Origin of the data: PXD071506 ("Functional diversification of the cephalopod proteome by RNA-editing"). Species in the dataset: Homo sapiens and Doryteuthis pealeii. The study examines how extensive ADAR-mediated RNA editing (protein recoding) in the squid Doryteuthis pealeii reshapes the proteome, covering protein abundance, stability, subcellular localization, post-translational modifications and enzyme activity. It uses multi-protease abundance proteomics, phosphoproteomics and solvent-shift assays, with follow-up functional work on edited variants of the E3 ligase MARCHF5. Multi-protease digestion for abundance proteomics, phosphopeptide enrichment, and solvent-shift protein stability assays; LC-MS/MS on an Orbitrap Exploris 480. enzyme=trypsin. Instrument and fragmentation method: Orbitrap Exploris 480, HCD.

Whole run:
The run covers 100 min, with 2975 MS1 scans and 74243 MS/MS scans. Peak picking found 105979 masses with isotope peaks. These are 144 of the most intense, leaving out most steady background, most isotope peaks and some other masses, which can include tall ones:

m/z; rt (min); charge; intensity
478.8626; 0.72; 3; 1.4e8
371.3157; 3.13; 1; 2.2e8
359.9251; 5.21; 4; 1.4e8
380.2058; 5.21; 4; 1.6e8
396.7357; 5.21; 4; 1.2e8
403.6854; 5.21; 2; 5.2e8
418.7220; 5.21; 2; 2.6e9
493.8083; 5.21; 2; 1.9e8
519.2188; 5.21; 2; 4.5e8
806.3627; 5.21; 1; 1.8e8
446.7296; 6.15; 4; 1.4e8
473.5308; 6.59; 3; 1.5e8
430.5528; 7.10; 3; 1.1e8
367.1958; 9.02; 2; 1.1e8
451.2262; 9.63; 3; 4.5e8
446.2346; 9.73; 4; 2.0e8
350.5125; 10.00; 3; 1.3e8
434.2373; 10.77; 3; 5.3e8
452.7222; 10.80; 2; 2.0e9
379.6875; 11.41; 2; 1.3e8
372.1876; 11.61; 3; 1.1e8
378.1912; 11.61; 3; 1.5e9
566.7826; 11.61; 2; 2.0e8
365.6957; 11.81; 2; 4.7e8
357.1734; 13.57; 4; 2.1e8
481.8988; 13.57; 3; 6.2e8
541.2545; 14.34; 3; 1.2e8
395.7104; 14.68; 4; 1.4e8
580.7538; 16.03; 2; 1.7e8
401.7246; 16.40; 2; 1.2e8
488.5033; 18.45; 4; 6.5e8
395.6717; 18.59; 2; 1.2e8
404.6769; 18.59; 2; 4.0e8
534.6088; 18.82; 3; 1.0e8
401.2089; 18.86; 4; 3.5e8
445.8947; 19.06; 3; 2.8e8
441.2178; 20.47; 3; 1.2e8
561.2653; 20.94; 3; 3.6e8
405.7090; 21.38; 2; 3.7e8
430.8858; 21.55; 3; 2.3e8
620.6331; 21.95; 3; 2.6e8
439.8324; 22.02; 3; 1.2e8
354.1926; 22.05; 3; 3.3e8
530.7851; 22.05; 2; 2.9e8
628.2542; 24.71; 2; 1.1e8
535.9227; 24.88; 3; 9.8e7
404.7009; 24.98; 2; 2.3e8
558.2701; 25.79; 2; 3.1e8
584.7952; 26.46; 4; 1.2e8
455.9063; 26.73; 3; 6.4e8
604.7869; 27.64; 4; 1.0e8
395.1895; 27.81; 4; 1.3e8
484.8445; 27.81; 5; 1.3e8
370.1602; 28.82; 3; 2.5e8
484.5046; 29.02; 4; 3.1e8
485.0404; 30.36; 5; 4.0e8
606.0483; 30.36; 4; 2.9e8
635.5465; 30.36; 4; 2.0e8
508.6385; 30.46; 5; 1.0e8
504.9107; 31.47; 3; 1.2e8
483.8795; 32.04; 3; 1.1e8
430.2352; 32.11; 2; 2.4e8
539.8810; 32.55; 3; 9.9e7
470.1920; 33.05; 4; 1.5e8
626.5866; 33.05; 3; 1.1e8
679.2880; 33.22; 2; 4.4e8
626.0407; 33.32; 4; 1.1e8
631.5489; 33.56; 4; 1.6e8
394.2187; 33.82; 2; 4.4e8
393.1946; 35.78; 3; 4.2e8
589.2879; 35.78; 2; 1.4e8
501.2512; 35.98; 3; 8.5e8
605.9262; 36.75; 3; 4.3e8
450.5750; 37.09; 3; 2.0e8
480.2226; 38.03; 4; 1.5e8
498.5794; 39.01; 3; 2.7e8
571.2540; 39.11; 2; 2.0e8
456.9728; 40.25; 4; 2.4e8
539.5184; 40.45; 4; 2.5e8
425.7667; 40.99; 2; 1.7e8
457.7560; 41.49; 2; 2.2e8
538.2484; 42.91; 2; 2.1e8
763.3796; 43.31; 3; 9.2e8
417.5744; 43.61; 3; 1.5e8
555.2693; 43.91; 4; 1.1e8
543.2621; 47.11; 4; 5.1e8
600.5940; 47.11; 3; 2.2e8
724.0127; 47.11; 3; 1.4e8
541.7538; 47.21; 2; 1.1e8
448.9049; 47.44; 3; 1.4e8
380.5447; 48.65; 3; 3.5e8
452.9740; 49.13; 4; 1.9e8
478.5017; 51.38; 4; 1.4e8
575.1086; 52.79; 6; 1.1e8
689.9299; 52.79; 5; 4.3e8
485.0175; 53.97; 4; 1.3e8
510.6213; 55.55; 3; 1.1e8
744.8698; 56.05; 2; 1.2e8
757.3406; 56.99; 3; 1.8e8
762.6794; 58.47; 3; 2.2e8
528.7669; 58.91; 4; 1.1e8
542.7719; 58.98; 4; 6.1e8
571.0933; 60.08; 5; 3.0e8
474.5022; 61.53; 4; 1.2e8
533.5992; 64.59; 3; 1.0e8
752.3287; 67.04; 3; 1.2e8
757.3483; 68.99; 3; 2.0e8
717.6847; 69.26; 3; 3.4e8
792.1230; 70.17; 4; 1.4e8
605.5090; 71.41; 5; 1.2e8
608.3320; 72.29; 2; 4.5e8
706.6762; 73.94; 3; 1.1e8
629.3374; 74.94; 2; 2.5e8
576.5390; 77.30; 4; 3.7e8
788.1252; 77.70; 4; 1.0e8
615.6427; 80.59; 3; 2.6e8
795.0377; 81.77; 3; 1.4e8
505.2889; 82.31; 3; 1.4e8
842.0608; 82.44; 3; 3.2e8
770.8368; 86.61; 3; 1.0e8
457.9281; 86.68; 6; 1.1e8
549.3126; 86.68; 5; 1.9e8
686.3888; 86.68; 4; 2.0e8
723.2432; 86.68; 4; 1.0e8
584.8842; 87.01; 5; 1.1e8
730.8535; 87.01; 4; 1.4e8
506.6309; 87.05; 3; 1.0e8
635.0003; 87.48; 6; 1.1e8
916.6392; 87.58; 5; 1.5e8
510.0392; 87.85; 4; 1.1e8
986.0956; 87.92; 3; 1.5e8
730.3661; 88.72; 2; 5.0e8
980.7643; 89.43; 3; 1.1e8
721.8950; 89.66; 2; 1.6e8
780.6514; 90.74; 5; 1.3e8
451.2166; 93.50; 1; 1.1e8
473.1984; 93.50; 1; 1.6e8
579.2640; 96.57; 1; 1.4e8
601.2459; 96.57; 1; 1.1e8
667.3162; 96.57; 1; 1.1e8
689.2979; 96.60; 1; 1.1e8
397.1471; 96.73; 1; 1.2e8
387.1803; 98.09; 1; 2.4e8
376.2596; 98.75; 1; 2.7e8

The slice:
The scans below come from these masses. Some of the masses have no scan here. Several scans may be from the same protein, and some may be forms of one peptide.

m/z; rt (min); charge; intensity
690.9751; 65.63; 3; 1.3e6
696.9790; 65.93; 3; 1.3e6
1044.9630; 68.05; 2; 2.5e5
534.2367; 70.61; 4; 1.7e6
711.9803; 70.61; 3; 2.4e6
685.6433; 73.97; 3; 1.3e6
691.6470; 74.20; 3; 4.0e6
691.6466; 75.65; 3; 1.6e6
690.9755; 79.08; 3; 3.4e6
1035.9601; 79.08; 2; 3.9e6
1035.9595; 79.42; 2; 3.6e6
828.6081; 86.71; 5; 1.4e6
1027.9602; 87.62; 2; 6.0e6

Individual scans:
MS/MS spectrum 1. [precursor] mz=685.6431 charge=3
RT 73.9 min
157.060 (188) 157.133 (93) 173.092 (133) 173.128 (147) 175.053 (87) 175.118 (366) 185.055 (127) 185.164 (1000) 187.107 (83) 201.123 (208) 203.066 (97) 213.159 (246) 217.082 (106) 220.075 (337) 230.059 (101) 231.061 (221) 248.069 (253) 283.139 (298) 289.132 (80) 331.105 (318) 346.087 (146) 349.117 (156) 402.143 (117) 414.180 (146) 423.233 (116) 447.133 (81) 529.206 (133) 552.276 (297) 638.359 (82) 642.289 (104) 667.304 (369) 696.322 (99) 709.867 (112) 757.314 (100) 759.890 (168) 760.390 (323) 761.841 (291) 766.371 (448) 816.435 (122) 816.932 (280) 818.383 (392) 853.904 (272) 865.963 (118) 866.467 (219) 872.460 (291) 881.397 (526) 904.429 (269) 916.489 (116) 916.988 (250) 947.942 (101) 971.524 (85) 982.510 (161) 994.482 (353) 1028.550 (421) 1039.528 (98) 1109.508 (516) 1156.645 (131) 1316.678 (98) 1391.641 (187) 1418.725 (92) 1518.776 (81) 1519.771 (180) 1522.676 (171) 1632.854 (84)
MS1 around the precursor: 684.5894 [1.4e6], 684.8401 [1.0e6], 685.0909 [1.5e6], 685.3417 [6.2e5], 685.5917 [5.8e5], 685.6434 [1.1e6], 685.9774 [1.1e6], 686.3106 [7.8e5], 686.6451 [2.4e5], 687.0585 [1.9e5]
Labelled peaks: int TA (173.09); y1 (175.12); a2 (220.08); b2-H2O (230.06); b2 (248.07); int N[Ammonia-loss]GK (283.14); b3-H2O (331.11); b3 (349.12); b4-H2O (402.14); int MN[Ammonia-loss]GK (414.18); y3 (423.23); y4 (552.28); y5 (667.30); y12++ (696.32); y13++ (761.84); y6 (766.37); y14++ (818.38); y15++ (853.90); y7 (881.40); y16++ (904.43); y17++ (947.94); y8 (994.48); y9 (1109.51); y12 (1391.64); y13 (1522.68)
Peptide candidates: {"C[Carbamidomethyl]STALMN[Ammonia-loss]GKDLDVDETFR": "75%"}

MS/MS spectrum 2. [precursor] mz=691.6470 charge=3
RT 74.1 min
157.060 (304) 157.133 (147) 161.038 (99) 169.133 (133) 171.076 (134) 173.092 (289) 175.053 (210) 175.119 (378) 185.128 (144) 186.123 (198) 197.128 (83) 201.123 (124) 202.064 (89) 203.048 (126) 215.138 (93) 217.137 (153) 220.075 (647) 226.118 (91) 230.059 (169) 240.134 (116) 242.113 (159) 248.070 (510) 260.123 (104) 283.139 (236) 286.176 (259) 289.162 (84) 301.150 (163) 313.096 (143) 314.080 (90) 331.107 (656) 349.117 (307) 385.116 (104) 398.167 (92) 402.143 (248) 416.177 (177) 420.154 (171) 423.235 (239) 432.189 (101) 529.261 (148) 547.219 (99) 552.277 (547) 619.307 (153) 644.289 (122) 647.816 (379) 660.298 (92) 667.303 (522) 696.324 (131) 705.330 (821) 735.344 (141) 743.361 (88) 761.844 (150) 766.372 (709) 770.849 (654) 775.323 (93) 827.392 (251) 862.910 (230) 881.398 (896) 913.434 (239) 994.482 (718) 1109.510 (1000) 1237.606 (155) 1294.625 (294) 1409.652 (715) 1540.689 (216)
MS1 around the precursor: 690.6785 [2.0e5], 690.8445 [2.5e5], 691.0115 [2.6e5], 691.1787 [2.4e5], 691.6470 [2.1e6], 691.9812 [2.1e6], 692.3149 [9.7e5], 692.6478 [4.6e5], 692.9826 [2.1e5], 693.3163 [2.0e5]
Labelled peaks: int AL-CO (157.13); int TA (173.09); y1 (175.12); int AL (185.13); int GK (186.12); a2 (220.08); b2-H2O (230.06); int STA-H2O (242.11); b2 (248.07); int STA (260.12); int TAL (286.18); int N[Deamidated]GK (301.15); b3-H2O (331.11); b3 (349.12); b4-H2O (402.14); int N[Deamidated]GKD (416.18); b4 (420.15); y3 (423.24); int MN[Deamidated]GK (432.19); y4 (552.28); y10++ (619.31); y11++ (647.82); y5 (667.30); y12-H2O++ (696.32); y12++ (705.33); y13-H2O++ (761.84); y6 (766.37); y13++ (770.85); y14++ (827.39); y15++ (862.91); y7 (881.40); y16++ (913.43); y8 (994.48); y9 (1109.51); y10 (1237.61); y11 (1294.63); y12 (1409.65); y13 (1540.69)
Peptide candidates: {"C[Carbamidomethyl]STALMN[Deamidated]GKDLDVDETFR": "99%"}

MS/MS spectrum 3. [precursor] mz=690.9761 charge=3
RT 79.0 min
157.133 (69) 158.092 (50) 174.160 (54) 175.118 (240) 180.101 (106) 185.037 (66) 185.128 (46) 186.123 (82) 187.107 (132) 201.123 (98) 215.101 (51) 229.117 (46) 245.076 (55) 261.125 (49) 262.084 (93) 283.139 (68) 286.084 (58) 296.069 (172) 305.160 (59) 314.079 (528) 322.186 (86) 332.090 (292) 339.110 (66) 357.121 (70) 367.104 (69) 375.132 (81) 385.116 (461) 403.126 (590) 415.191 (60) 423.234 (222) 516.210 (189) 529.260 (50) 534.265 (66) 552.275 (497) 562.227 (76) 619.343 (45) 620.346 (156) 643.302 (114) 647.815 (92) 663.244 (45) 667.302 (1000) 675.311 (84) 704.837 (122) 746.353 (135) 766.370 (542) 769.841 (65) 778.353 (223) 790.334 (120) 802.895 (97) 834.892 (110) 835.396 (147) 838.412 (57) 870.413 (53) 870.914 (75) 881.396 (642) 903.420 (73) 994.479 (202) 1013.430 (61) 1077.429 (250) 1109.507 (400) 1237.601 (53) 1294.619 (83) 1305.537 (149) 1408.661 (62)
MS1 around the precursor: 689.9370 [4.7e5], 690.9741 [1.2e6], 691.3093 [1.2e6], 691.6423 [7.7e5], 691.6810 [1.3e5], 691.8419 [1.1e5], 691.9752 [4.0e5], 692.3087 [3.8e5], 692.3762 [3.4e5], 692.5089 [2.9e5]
Relative to scan 2, this peptide measures about 2.01 Da lighter. The peaks in common include scan 2's y5, y6, y7, y8, y9, y10, y11 and y11++.
Labelled peaks: int AL-CO (157.13); y1-NH3 (158.09); y1 (175.12); int AL (185.13); int GK (186.12); int DV-CO (187.11); int DL-CO (201.12); int DV (215.10); int DL (229.12); int DE (245.08); int LM[Oxidation] (261.13); int M[Oxidation]N (262.08); y2-NH3 (305.16); b3-H2O (314.08); y2 (322.19); b3 (332.09); a4 (375.13); b4-H2O (385.12); b4 (403.13); int NGKD (415.19); y3 (423.23); b5 (516.21); y4-H2O (534.27); y4 (552.28); y17+++ (643.30); y11++ (647.82); b6 (663.24); y5 (667.30); y12++ (704.84); y13-CH4SO++ (746.35); y6 (766.37); y13-NH3++ (769.84); y13++ (778.35); y14-CH4SO++ (802.90); y14++ (834.89); y14++ M+1 (835.40); y15-CH4SO++ (838.41); y15++ (870.41); y15++ M+1 (870.91); y7 (881.40); y8 (994.48); b10-CH4SO (1013.43); b10 (1077.43); y9 (1109.51); y10 (1237.60); y11 (1294.62); b12 (1305.54); y12 (1408.66)
Peptide candidates: {"C[Pyro-carbamidomethyl]STALM[Oxidation]NGKDLDVDETFR": "70%"}

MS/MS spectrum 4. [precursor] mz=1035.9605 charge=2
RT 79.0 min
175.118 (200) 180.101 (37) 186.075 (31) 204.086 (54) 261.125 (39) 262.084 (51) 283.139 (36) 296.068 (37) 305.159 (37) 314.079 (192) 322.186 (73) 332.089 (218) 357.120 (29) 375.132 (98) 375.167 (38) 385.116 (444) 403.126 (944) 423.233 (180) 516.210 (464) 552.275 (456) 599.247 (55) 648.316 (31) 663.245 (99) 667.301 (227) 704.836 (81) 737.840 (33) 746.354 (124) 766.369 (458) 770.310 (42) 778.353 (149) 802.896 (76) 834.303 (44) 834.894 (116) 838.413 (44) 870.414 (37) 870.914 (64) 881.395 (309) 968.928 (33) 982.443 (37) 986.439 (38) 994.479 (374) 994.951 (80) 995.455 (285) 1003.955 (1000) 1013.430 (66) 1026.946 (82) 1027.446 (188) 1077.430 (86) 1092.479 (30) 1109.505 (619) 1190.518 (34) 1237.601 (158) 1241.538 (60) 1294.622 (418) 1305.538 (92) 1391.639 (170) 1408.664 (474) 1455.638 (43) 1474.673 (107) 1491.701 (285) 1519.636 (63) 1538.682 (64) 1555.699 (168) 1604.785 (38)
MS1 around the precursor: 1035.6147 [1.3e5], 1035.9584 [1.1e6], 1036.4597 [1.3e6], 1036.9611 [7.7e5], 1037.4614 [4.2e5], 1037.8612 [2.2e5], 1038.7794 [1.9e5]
Against scan 2, this peptide measures about 2.01 Da lighter. Recurring here: scan 2's y4, y5, y6, y7, y8, y9, y10 and y11.
Labelled peaks: y1 (175.12); int LM[Oxidation] (261.13); int M[Oxidation]N (262.08); y2-NH3 (305.16); b3-H2O (314.08); y2 (322.19); b3 (332.09); a4 (375.13); int LM[Oxidation]N (375.17); b4-H2O (385.12); b4 (403.13); y3 (423.23); b5 (516.21); y4 (552.28); b6-CH4SO (599.25); b6 (663.25); y5 (667.30); y12++ (704.84); y13-CH4SO++ (746.35); y6 (766.37); b8-CH4SO (770.31); y13++ (778.35); y14-CH4SO++ (802.90); b8 (834.30); y14++ (834.89); y15-CH4SO++ (838.41); y15++ (870.41); y15++ M+1 (870.91); y7 (881.40); y8 (994.48); precursor-CH4SO++ (1003.96); b10-CH4SO (1013.43); precursor-H2O++ (1026.95); precursor-NH3++ (1027.45); b10 (1077.43); y9-NH3 (1092.48); y9 (1109.51); b11 (1190.52); y10 (1237.60); b12-CH4SO (1241.54); y11 (1294.62); b12 (1305.54); y12-NH3 (1391.64); y12 (1408.66); b14-CH4SO (1455.64); y13-CH4SO (1491.70); b14 (1519.64); y13-NH3 (1538.68); y13 (1555.70); y14-CH4SO (1604.79)
Peptide candidates: {"C[Pyro-carbamidomethyl]STALM[Oxidation]NGKDLDVDETFR": "70%"}

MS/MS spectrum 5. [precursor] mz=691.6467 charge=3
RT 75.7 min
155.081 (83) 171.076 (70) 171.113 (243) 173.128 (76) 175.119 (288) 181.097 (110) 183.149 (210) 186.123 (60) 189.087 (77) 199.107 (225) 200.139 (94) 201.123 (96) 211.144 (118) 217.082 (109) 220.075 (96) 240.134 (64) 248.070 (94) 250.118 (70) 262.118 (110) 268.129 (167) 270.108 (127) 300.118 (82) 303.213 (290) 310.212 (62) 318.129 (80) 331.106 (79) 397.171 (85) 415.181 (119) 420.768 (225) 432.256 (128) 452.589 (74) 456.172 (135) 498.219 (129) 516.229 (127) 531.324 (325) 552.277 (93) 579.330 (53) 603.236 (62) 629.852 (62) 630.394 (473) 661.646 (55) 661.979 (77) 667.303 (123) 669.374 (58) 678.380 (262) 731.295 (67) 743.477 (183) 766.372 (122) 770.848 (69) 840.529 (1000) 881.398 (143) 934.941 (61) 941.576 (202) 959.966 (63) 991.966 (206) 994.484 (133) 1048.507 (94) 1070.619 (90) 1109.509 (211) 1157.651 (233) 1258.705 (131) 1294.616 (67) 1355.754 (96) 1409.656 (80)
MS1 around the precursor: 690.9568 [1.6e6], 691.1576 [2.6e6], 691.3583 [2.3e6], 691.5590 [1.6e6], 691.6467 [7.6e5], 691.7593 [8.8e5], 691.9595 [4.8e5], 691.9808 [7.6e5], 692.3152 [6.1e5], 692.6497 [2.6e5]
The same precursor as scan 2, but 2 min later. The peaks in common include scan 2's y5, y6, y7, y8, y9, y11, y12 and y13++.
Labelled peaks: y1 (175.12); a2 (220.08); b2 (248.07); y4-NH3++ (268.13); b3-H2O (331.11); y4 (552.28); y5 (667.30); y6 (766.37); y13++ (770.85); y7 (881.40); y8 (994.48); y9 (1109.51); y11 (1294.62); y12 (1409.66)
Peptide candidates: {"C[Carbamidomethyl]STALMN[Deamidated]GKDLDVDETFR": "98%"}

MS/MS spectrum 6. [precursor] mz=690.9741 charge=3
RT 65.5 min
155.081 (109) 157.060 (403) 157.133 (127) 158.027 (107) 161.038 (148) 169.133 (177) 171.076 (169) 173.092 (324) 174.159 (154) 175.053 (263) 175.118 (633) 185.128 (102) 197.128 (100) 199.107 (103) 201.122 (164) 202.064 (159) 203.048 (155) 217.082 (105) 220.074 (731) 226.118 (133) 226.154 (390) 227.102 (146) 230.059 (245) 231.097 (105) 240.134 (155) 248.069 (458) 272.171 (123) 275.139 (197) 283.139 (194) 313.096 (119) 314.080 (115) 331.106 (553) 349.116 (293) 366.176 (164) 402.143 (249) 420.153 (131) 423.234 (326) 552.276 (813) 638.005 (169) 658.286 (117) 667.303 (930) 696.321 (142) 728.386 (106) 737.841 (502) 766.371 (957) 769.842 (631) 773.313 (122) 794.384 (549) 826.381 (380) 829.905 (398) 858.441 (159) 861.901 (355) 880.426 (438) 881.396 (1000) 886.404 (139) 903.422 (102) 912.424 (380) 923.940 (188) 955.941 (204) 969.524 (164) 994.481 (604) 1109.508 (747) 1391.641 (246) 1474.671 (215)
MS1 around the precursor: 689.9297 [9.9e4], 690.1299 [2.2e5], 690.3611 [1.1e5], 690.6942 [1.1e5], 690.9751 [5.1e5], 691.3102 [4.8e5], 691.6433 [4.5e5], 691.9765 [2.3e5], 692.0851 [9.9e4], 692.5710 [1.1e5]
Compared with scan 5, this peptide measures about 2.02 Da lighter. Shared peaks include scan 5's b2, y1, y4, y5, y6, y7, y8 and y9. Shifted by that mass, divided by the ion's charge: that scan's y13++ to 769.84.
Labelled peaks: int TA-H2O (155.08); int AL-CO (157.13); int TA (173.09); y1 (175.12); int AL (185.13); a2 (220.07); b2-H2O (230.06); int ET (231.10); b2 (248.07); int N[Ammonia-loss]GK (283.14); b3-H2O (331.11); b3 (349.12); b4-H2O (402.14); b4 (420.15); y3 (423.23); y4 (552.28); y5 (667.30); y12++ (696.32); y13-CH4SO++ (737.84); y6 (766.37); y13++ (769.84); y14-CH4SO++ (794.38); y14++ (826.38); y15-CH4SO++ (829.91); y15++ (861.90); y16-CH4SO++ (880.43); y7 (881.40); y16-H2O++ (903.42); y16++ (912.42); y17-CH4SO++ (923.94); y17++ (955.94); y8 (994.48); y9 (1109.51); y12 (1391.64); y13-CH4SO (1474.67)
Peptide candidates: {"C[Carbamidomethyl]STALM[Oxidation]N[Ammonia-loss]GKDLDVDETFR": "75%"}

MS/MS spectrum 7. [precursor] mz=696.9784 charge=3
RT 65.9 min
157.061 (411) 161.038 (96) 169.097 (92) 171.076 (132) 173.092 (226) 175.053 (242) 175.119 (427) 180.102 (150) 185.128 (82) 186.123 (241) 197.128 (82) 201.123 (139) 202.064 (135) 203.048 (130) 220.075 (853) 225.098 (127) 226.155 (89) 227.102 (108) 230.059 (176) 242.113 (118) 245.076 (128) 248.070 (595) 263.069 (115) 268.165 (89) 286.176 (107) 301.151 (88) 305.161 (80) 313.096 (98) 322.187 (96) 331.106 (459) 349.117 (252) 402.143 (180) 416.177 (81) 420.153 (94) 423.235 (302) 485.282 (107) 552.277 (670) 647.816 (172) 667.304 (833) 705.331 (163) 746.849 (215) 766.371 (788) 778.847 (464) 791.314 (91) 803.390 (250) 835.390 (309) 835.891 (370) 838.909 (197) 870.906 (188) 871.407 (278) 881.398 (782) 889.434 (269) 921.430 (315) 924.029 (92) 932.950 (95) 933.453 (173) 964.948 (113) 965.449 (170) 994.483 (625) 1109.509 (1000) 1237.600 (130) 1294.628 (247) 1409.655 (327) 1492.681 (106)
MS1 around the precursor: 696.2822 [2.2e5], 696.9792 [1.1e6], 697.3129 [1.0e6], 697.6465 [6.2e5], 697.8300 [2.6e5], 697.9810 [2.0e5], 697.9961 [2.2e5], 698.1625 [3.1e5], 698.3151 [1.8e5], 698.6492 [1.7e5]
Relative to scan 2, this peptide measures about 15.99 Da heavier. The peaks in common include scan 2's y7, y8, y9, y10, y11, y11++, y12 and y12++. Shifted by that mass, divided by the ion's charge: that scan's y13++ to 778.85, y14++ to 835.39, y15++ to 870.91, y16++ to 921.43.
Labelled peaks: int TA (173.09); y1 (175.12); int AL (185.13); int GK (186.12); a2 (220.08); b2-H2O (230.06); int DE (245.08); b2 (248.07); int M[Oxidation]N[Deamidated] (263.07); int TAL-H2O (268.17); int TAL (286.18); int N[Deamidated]GK (301.15); y2-NH3 (305.16); y2 (322.19); b3-H2O (331.11); b3 (349.12); b4-H2O (402.14); int N[Deamidated]GKD (416.18); b4 (420.15); y3 (423.24); y4 (552.28); y11++ (647.82); y5 (667.30); y12++ (705.33); y13-CH4SO++ (746.85); y6 (766.37); y13++ (778.85); y14-CH4SO++ (803.39); y14++ (835.39); y14++ M+1 (835.89); y15-CH4SO++ (838.91); y15++ (870.91); y15++ M+1 (871.41); y7 (881.40); y16-CH4SO++ (889.43); y16++ (921.43); y17-CH4SO++ (932.95); y17-CH4SO++ M+1 (933.45); y17++ (964.95); y17++ M+1 (965.45); y8 (994.48); y9 (1109.51); y10 (1237.60); y11 (1294.63); y12 (1409.66); y13-CH4SO (1492.68)
Peptide candidates: {"C[Carbamidomethyl]STALM[Oxidation]N[Deamidated]GKDLDVDETFR": "99%"}

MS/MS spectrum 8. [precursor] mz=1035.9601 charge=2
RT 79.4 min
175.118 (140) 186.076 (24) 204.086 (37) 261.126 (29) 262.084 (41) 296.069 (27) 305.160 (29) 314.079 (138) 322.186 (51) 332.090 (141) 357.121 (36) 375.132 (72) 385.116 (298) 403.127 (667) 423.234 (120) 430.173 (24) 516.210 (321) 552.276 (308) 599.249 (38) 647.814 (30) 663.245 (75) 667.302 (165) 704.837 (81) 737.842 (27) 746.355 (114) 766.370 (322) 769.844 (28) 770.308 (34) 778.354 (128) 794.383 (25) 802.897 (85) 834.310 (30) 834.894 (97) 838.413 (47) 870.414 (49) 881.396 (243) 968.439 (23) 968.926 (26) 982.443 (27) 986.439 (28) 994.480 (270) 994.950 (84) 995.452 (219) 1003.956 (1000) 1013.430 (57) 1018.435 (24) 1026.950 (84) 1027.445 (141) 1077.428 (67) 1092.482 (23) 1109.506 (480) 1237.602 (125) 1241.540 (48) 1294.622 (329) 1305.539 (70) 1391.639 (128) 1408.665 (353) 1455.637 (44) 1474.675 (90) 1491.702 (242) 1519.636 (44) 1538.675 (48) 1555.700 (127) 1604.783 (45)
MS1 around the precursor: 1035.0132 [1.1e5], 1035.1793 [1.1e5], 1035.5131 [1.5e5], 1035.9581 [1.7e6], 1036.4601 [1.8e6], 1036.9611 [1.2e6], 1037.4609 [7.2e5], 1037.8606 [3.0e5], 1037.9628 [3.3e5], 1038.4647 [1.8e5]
Against scan 7, the neutral mass is about 18.01 Da lighter. Recurring here: that scan's y5, y6, y7, y8, y9, y10, y11 and y11++.
Labelled peaks: y1 (175.12); int LM[Oxidation] (261.13); int M[Oxidation]N (262.08); y2-NH3 (305.16); b3-H2O (314.08); y2 (322.19); b3 (332.09); a4 (375.13); b4-H2O (385.12); b4 (403.13); y3 (423.23); b5 (516.21); y4 (552.28); b6-CH4SO (599.25); y11++ (647.81); b6 (663.25); y5 (667.30); y12++ (704.84); y13-CH4SO++ (746.36); y6 (766.37); y13-NH3++ (769.84); b8-CH4SO (770.31); y13++ (778.35); y14-CH4SO++ (802.90); b8 (834.31); y14++ (834.89); y15-CH4SO++ (838.41); y15++ (870.41); y7 (881.40); y8 (994.48); precursor-CH4SO++ (1003.96); b10-CH4SO (1013.43); precursor-H2O++ (1026.95); precursor-NH3++ (1027.45); b10 (1077.43); y9-NH3 (1092.48); y9 (1109.51); y10 (1237.60); b12-CH4SO (1241.54); y11 (1294.62); b12 (1305.54); y12-NH3 (1391.64); y12 (1408.67); b14-CH4SO (1455.64); y13-CH4SO (1491.70); b14 (1519.64); y13-NH3 (1538.68); y13 (1555.70); y14-CH4SO (1604.78)
Peptide candidates: {"C[Pyro-carbamidomethyl]STALM[Oxidation]NGKDLDVDETFR": "70%"}

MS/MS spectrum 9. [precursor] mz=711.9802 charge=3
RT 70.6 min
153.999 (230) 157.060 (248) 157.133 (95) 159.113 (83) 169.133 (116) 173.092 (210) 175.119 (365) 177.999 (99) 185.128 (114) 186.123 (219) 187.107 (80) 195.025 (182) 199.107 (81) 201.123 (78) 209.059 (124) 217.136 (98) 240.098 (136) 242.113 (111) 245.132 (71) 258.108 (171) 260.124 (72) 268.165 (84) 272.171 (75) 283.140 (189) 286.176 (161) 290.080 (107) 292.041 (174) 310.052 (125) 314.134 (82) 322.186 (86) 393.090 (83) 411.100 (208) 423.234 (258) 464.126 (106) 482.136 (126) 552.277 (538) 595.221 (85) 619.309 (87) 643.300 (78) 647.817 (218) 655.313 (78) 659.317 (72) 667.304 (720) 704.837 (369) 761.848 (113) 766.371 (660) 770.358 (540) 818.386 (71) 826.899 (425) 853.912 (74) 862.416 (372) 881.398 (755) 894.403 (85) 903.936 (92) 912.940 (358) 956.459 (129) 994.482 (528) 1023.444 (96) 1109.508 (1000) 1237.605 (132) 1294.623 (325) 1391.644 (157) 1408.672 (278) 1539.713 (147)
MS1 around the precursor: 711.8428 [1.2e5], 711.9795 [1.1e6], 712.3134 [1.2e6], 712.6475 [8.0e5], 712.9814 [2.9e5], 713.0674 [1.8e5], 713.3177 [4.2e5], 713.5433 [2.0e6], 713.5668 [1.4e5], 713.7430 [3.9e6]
Compared with scan 2, this peptide measures about 61.00 Da heavier. The peaks in common include that scan's y6, y7, y8, y9, y10, y10++, y11 and y11++.
Labelled peaks: int AL-CO (157.13); int TA (173.09); y1 (175.12); int AL (185.13); int GK (186.12); a1 (195.03); int LM-CO (217.14); int STA-H2O (242.11); int LM (245.13); int STA (260.12); int TAL-H2O (268.17); int TAL (286.18); b2-H2O (292.04); b2 (310.05); y2 (322.19); b3-H2O (393.09); b3 (411.10); y3 (423.23); b4-H2O (464.13); b4 (482.14); y4 (552.28); b5 (595.22); y10++ (619.31); y11++ (647.82); y5 (667.30); y12++ (704.84); y13-NH3++ (761.85); y6 (766.37); y13++ (770.36); y14-NH3++ (818.39); y14++ (826.90); y15-NH3++ (853.91); y15++ (862.42); y7 (881.40); y16-H2O++ (903.94); y16++ (912.94); y17++ (956.46); y8 (994.48); y9 (1109.51); y10 (1237.61); y11 (1294.62); y12-NH3 (1391.64); y12 (1408.67); y13 (1539.71)
Peptide candidates: {"C[Cysteinyl]STALMNGKDLDVDETFR": "90%"}

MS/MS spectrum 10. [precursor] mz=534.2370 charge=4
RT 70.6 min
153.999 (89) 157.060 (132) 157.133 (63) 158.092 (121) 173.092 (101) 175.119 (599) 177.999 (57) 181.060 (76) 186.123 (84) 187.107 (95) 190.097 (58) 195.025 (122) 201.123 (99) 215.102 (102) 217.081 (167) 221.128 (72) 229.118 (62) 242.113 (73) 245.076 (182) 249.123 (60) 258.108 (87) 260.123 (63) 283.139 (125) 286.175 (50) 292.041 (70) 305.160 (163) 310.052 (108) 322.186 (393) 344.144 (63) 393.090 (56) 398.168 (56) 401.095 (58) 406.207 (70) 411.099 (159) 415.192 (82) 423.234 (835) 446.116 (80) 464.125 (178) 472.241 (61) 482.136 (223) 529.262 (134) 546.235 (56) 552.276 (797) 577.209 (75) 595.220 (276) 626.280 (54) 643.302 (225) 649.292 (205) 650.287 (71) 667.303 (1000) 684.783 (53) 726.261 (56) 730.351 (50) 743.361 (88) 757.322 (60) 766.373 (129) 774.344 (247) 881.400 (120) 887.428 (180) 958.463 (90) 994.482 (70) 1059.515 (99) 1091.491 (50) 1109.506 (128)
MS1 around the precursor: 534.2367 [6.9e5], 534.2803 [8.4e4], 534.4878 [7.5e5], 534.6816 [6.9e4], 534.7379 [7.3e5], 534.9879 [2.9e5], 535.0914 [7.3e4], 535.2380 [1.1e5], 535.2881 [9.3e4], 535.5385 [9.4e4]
The same neutral mass as scan 9, in a different charge state and at about the same time. Recurring here: scan 9's y2, y3, y4, y5, y6, y7, y8 and y9.
Labelled peaks: y1-NH3 (158.09); int TA (173.09); y1 (175.12); int GK (186.12); int DV-CO (187.11); a1 (195.03); int DL-CO (201.12); int DV (215.10); int DE-CO (217.08); int TF-CO (221.13); int DL (229.12); int STA-H2O (242.11); int DE (245.08); int TF (249.12); int STA (260.12); int TAL (286.18); b2-H2O (292.04); y2-NH3 (305.16); b2 (310.05); y2 (322.19); int DLD (344.14); b3-H2O (393.09); y3-NH3 (406.21); b3 (411.10); int NGKD (415.19); y3 (423.23); b4-H2O (464.13); int KDLD (472.24); b4 (482.14); y4 (552.28); b5-H2O (577.21); b5 (595.22); y5-H2O (649.29); y5 (667.30); b12++ (684.78); b6 (726.26); y6 (766.37); y7 (881.40); y8 (994.48); y9-H2O (1091.49); y9 (1109.51)
Peptide candidates: {"C[Cysteinyl]STALMNGKDLDVDETFR": "90%"}

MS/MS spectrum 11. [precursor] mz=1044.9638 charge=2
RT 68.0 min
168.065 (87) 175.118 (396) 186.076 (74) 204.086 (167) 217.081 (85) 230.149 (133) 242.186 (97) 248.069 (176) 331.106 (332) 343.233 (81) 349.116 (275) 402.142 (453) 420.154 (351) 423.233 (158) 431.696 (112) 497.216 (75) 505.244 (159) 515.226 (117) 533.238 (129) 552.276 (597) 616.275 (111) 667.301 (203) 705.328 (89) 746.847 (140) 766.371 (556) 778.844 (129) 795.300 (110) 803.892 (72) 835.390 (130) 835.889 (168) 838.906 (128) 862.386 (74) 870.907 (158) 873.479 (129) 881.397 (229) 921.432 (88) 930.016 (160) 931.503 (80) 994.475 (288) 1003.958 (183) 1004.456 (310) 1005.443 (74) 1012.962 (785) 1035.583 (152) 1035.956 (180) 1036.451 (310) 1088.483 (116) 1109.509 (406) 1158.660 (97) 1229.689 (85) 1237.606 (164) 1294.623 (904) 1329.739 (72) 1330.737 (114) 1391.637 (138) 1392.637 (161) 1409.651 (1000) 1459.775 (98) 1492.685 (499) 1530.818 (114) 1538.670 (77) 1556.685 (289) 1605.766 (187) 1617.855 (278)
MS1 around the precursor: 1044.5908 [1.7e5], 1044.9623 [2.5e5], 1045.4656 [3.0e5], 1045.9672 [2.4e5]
Same neutral mass as scan 7, in a different charge state, but 2 min later. Recurring here: that scan's y10, y11, y12, y12++, y13++, y14++, y15++ and y16++.
Labelled peaks: y1 (175.12); b2 (248.07); b3-H2O (331.11); b3 (349.12); b4-H2O (402.14); b4 (420.15); y3 (423.23); a5 (505.24); b5-H2O (515.23); b5 (533.24); y4 (552.28); b6-CH4SO (616.28); y5 (667.30); y12++ (705.33); y13-CH4SO++ (746.85); y6 (766.37); y13++ (778.84); b7 (795.30); y14++ (835.39); y14++ M+1 (835.89); y15-CH4SO++ (838.91); y15-NH3++ (862.39); y15++ (870.91); y7 (881.40); y16++ (921.43); y8 (994.48); precursor-CH4SO++ (1012.96); precursor-H2O++ (1035.96); precursor-NH3++ (1036.45); y9 (1109.51); y10 (1237.61); y11 (1294.62); y12-H2O (1391.64); y12-H2O M+1 (1392.64); y12 (1409.65); y13-CH4SO (1492.69); y13-H2O (1538.67); y13 (1556.69); y14-CH4SO (1605.77)
Peptide candidates: {"C[Carbamidomethyl]STALM[Oxidation]N[Deamidated]GKDLDVDETFR": "99%"}

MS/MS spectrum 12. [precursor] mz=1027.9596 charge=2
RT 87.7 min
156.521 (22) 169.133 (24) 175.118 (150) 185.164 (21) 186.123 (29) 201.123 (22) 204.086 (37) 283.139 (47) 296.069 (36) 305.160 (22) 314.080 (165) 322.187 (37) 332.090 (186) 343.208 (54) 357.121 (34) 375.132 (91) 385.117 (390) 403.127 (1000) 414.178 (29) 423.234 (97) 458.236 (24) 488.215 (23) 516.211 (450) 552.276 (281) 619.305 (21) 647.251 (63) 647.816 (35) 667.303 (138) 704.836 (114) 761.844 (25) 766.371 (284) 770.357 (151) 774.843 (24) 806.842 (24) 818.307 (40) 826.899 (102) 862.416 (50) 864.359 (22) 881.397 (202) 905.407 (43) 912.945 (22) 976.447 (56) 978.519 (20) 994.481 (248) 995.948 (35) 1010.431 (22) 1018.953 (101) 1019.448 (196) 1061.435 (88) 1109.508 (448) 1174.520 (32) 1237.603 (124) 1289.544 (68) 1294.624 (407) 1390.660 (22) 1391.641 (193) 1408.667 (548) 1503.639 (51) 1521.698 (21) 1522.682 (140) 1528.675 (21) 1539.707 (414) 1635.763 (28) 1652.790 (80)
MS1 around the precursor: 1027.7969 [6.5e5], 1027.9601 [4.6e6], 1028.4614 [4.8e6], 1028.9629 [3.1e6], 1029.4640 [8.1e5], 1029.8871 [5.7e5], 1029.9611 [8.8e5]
Compared with scan 5, this peptide measures about 18.01 Da lighter. Shared peaks include that scan's y1, y4, y5, y6, y7, y8, y9 and y11.
Labelled peaks: y1 (175.12); int GK (186.12); y2-NH3 (305.16); b3-H2O (314.08); y2 (322.19); b3 (332.09); a4 (375.13); b4-H2O (385.12); b4 (403.13); y3 (423.23); a5 (488.22); b5 (516.21); y4 (552.28); y10++ (619.31); b6 (647.25); y11++ (647.82); y5 (667.30); y12++ (704.84); y13-NH3++ (761.84); y6 (766.37); y13++ (770.36); b8 (818.31); y14++ (826.90); y15++ (862.42); y7 (881.40); y16++ (912.95); y8 (994.48); precursor-H2O++ (1018.95); precursor-NH3++ (1019.45); b10 (1061.44); y9 (1109.51); b11 (1174.52); y10 (1237.60); b12 (1289.54); y11 (1294.62); y12-H2O (1390.66); y12-NH3 (1391.64); y12 (1408.67); b14 (1503.64); y13-H2O (1521.70); y13-NH3 (1522.68); y13 (1539.71); y14-NH3 (1635.76); y14 (1652.79)
Peptide candidates: {"C[Pyro-carbamidomethyl]STALMNGKDLDVDETFR": "65%"}

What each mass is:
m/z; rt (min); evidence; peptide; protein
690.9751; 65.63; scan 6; C[Carbamidomethyl]STALM[Oxidation]N[Ammonia-loss]GKDLDVDETFR (uncertain); Sodium/potassium-transporting ATPase subunit alpha (A4LAB2), if the peptide is right
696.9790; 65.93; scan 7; C[Carbamidomethyl]STALM[Oxidation]N[Deamidated]GKDLDVDETFR; Sodium/potassium-transporting ATPase subunit alpha (A4LAB2)
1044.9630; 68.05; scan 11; C[Carbamidomethyl]STALM[Oxidation]N[Deamidated]GKDLDVDETFR; Sodium/potassium-transporting ATPase subunit alpha (A4LAB2)
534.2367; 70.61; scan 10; C[Cysteinyl]STALMNGKDLDVDETFR; Sodium/potassium-transporting ATPase subunit alpha (A4LAB2)
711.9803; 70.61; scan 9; C[Cysteinyl]STALMNGKDLDVDETFR; Sodium/potassium-transporting ATPase subunit alpha (A4LAB2)
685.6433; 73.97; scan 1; C[Carbamidomethyl]STALMN[Ammonia-loss]GKDLDVDETFR (uncertain); Sodium/potassium-transporting ATPase subunit alpha (A4LAB2), if the peptide is right
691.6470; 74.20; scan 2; C[Carbamidomethyl]STALMN[Deamidated]GKDLDVDETFR; Sodium/potassium-transporting ATPase subunit alpha (A4LAB2)
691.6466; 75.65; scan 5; C[Carbamidomethyl]STALMN[Deamidated]GKDLDVDETFR; Sodium/potassium-transporting ATPase subunit alpha (A4LAB2)
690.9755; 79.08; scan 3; C[Pyro-carbamidomethyl]STALM[Oxidation]NGKDLDVDETFR (uncertain); Sodium/potassium-transporting ATPase subunit alpha (A4LAB2), if the peptide is right
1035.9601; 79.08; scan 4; C[Pyro-carbamidomethyl]STALM[Oxidation]NGKDLDVDETFR (uncertain); Sodium/potassium-transporting ATPase subunit alpha (A4LAB2), if the peptide is right
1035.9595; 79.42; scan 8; C[Pyro-carbamidomethyl]STALM[Oxidation]NGKDLDVDETFR (uncertain); Sodium/potassium-transporting ATPase subunit alpha (A4LAB2), if the peptide is right
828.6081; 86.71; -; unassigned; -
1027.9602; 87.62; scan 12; C[Pyro-carbamidomethyl]STALMNGKDLDVDETFR (uncertain); Sodium/potassium-transporting ATPase subunit alpha (A4LAB2), if the peptide is right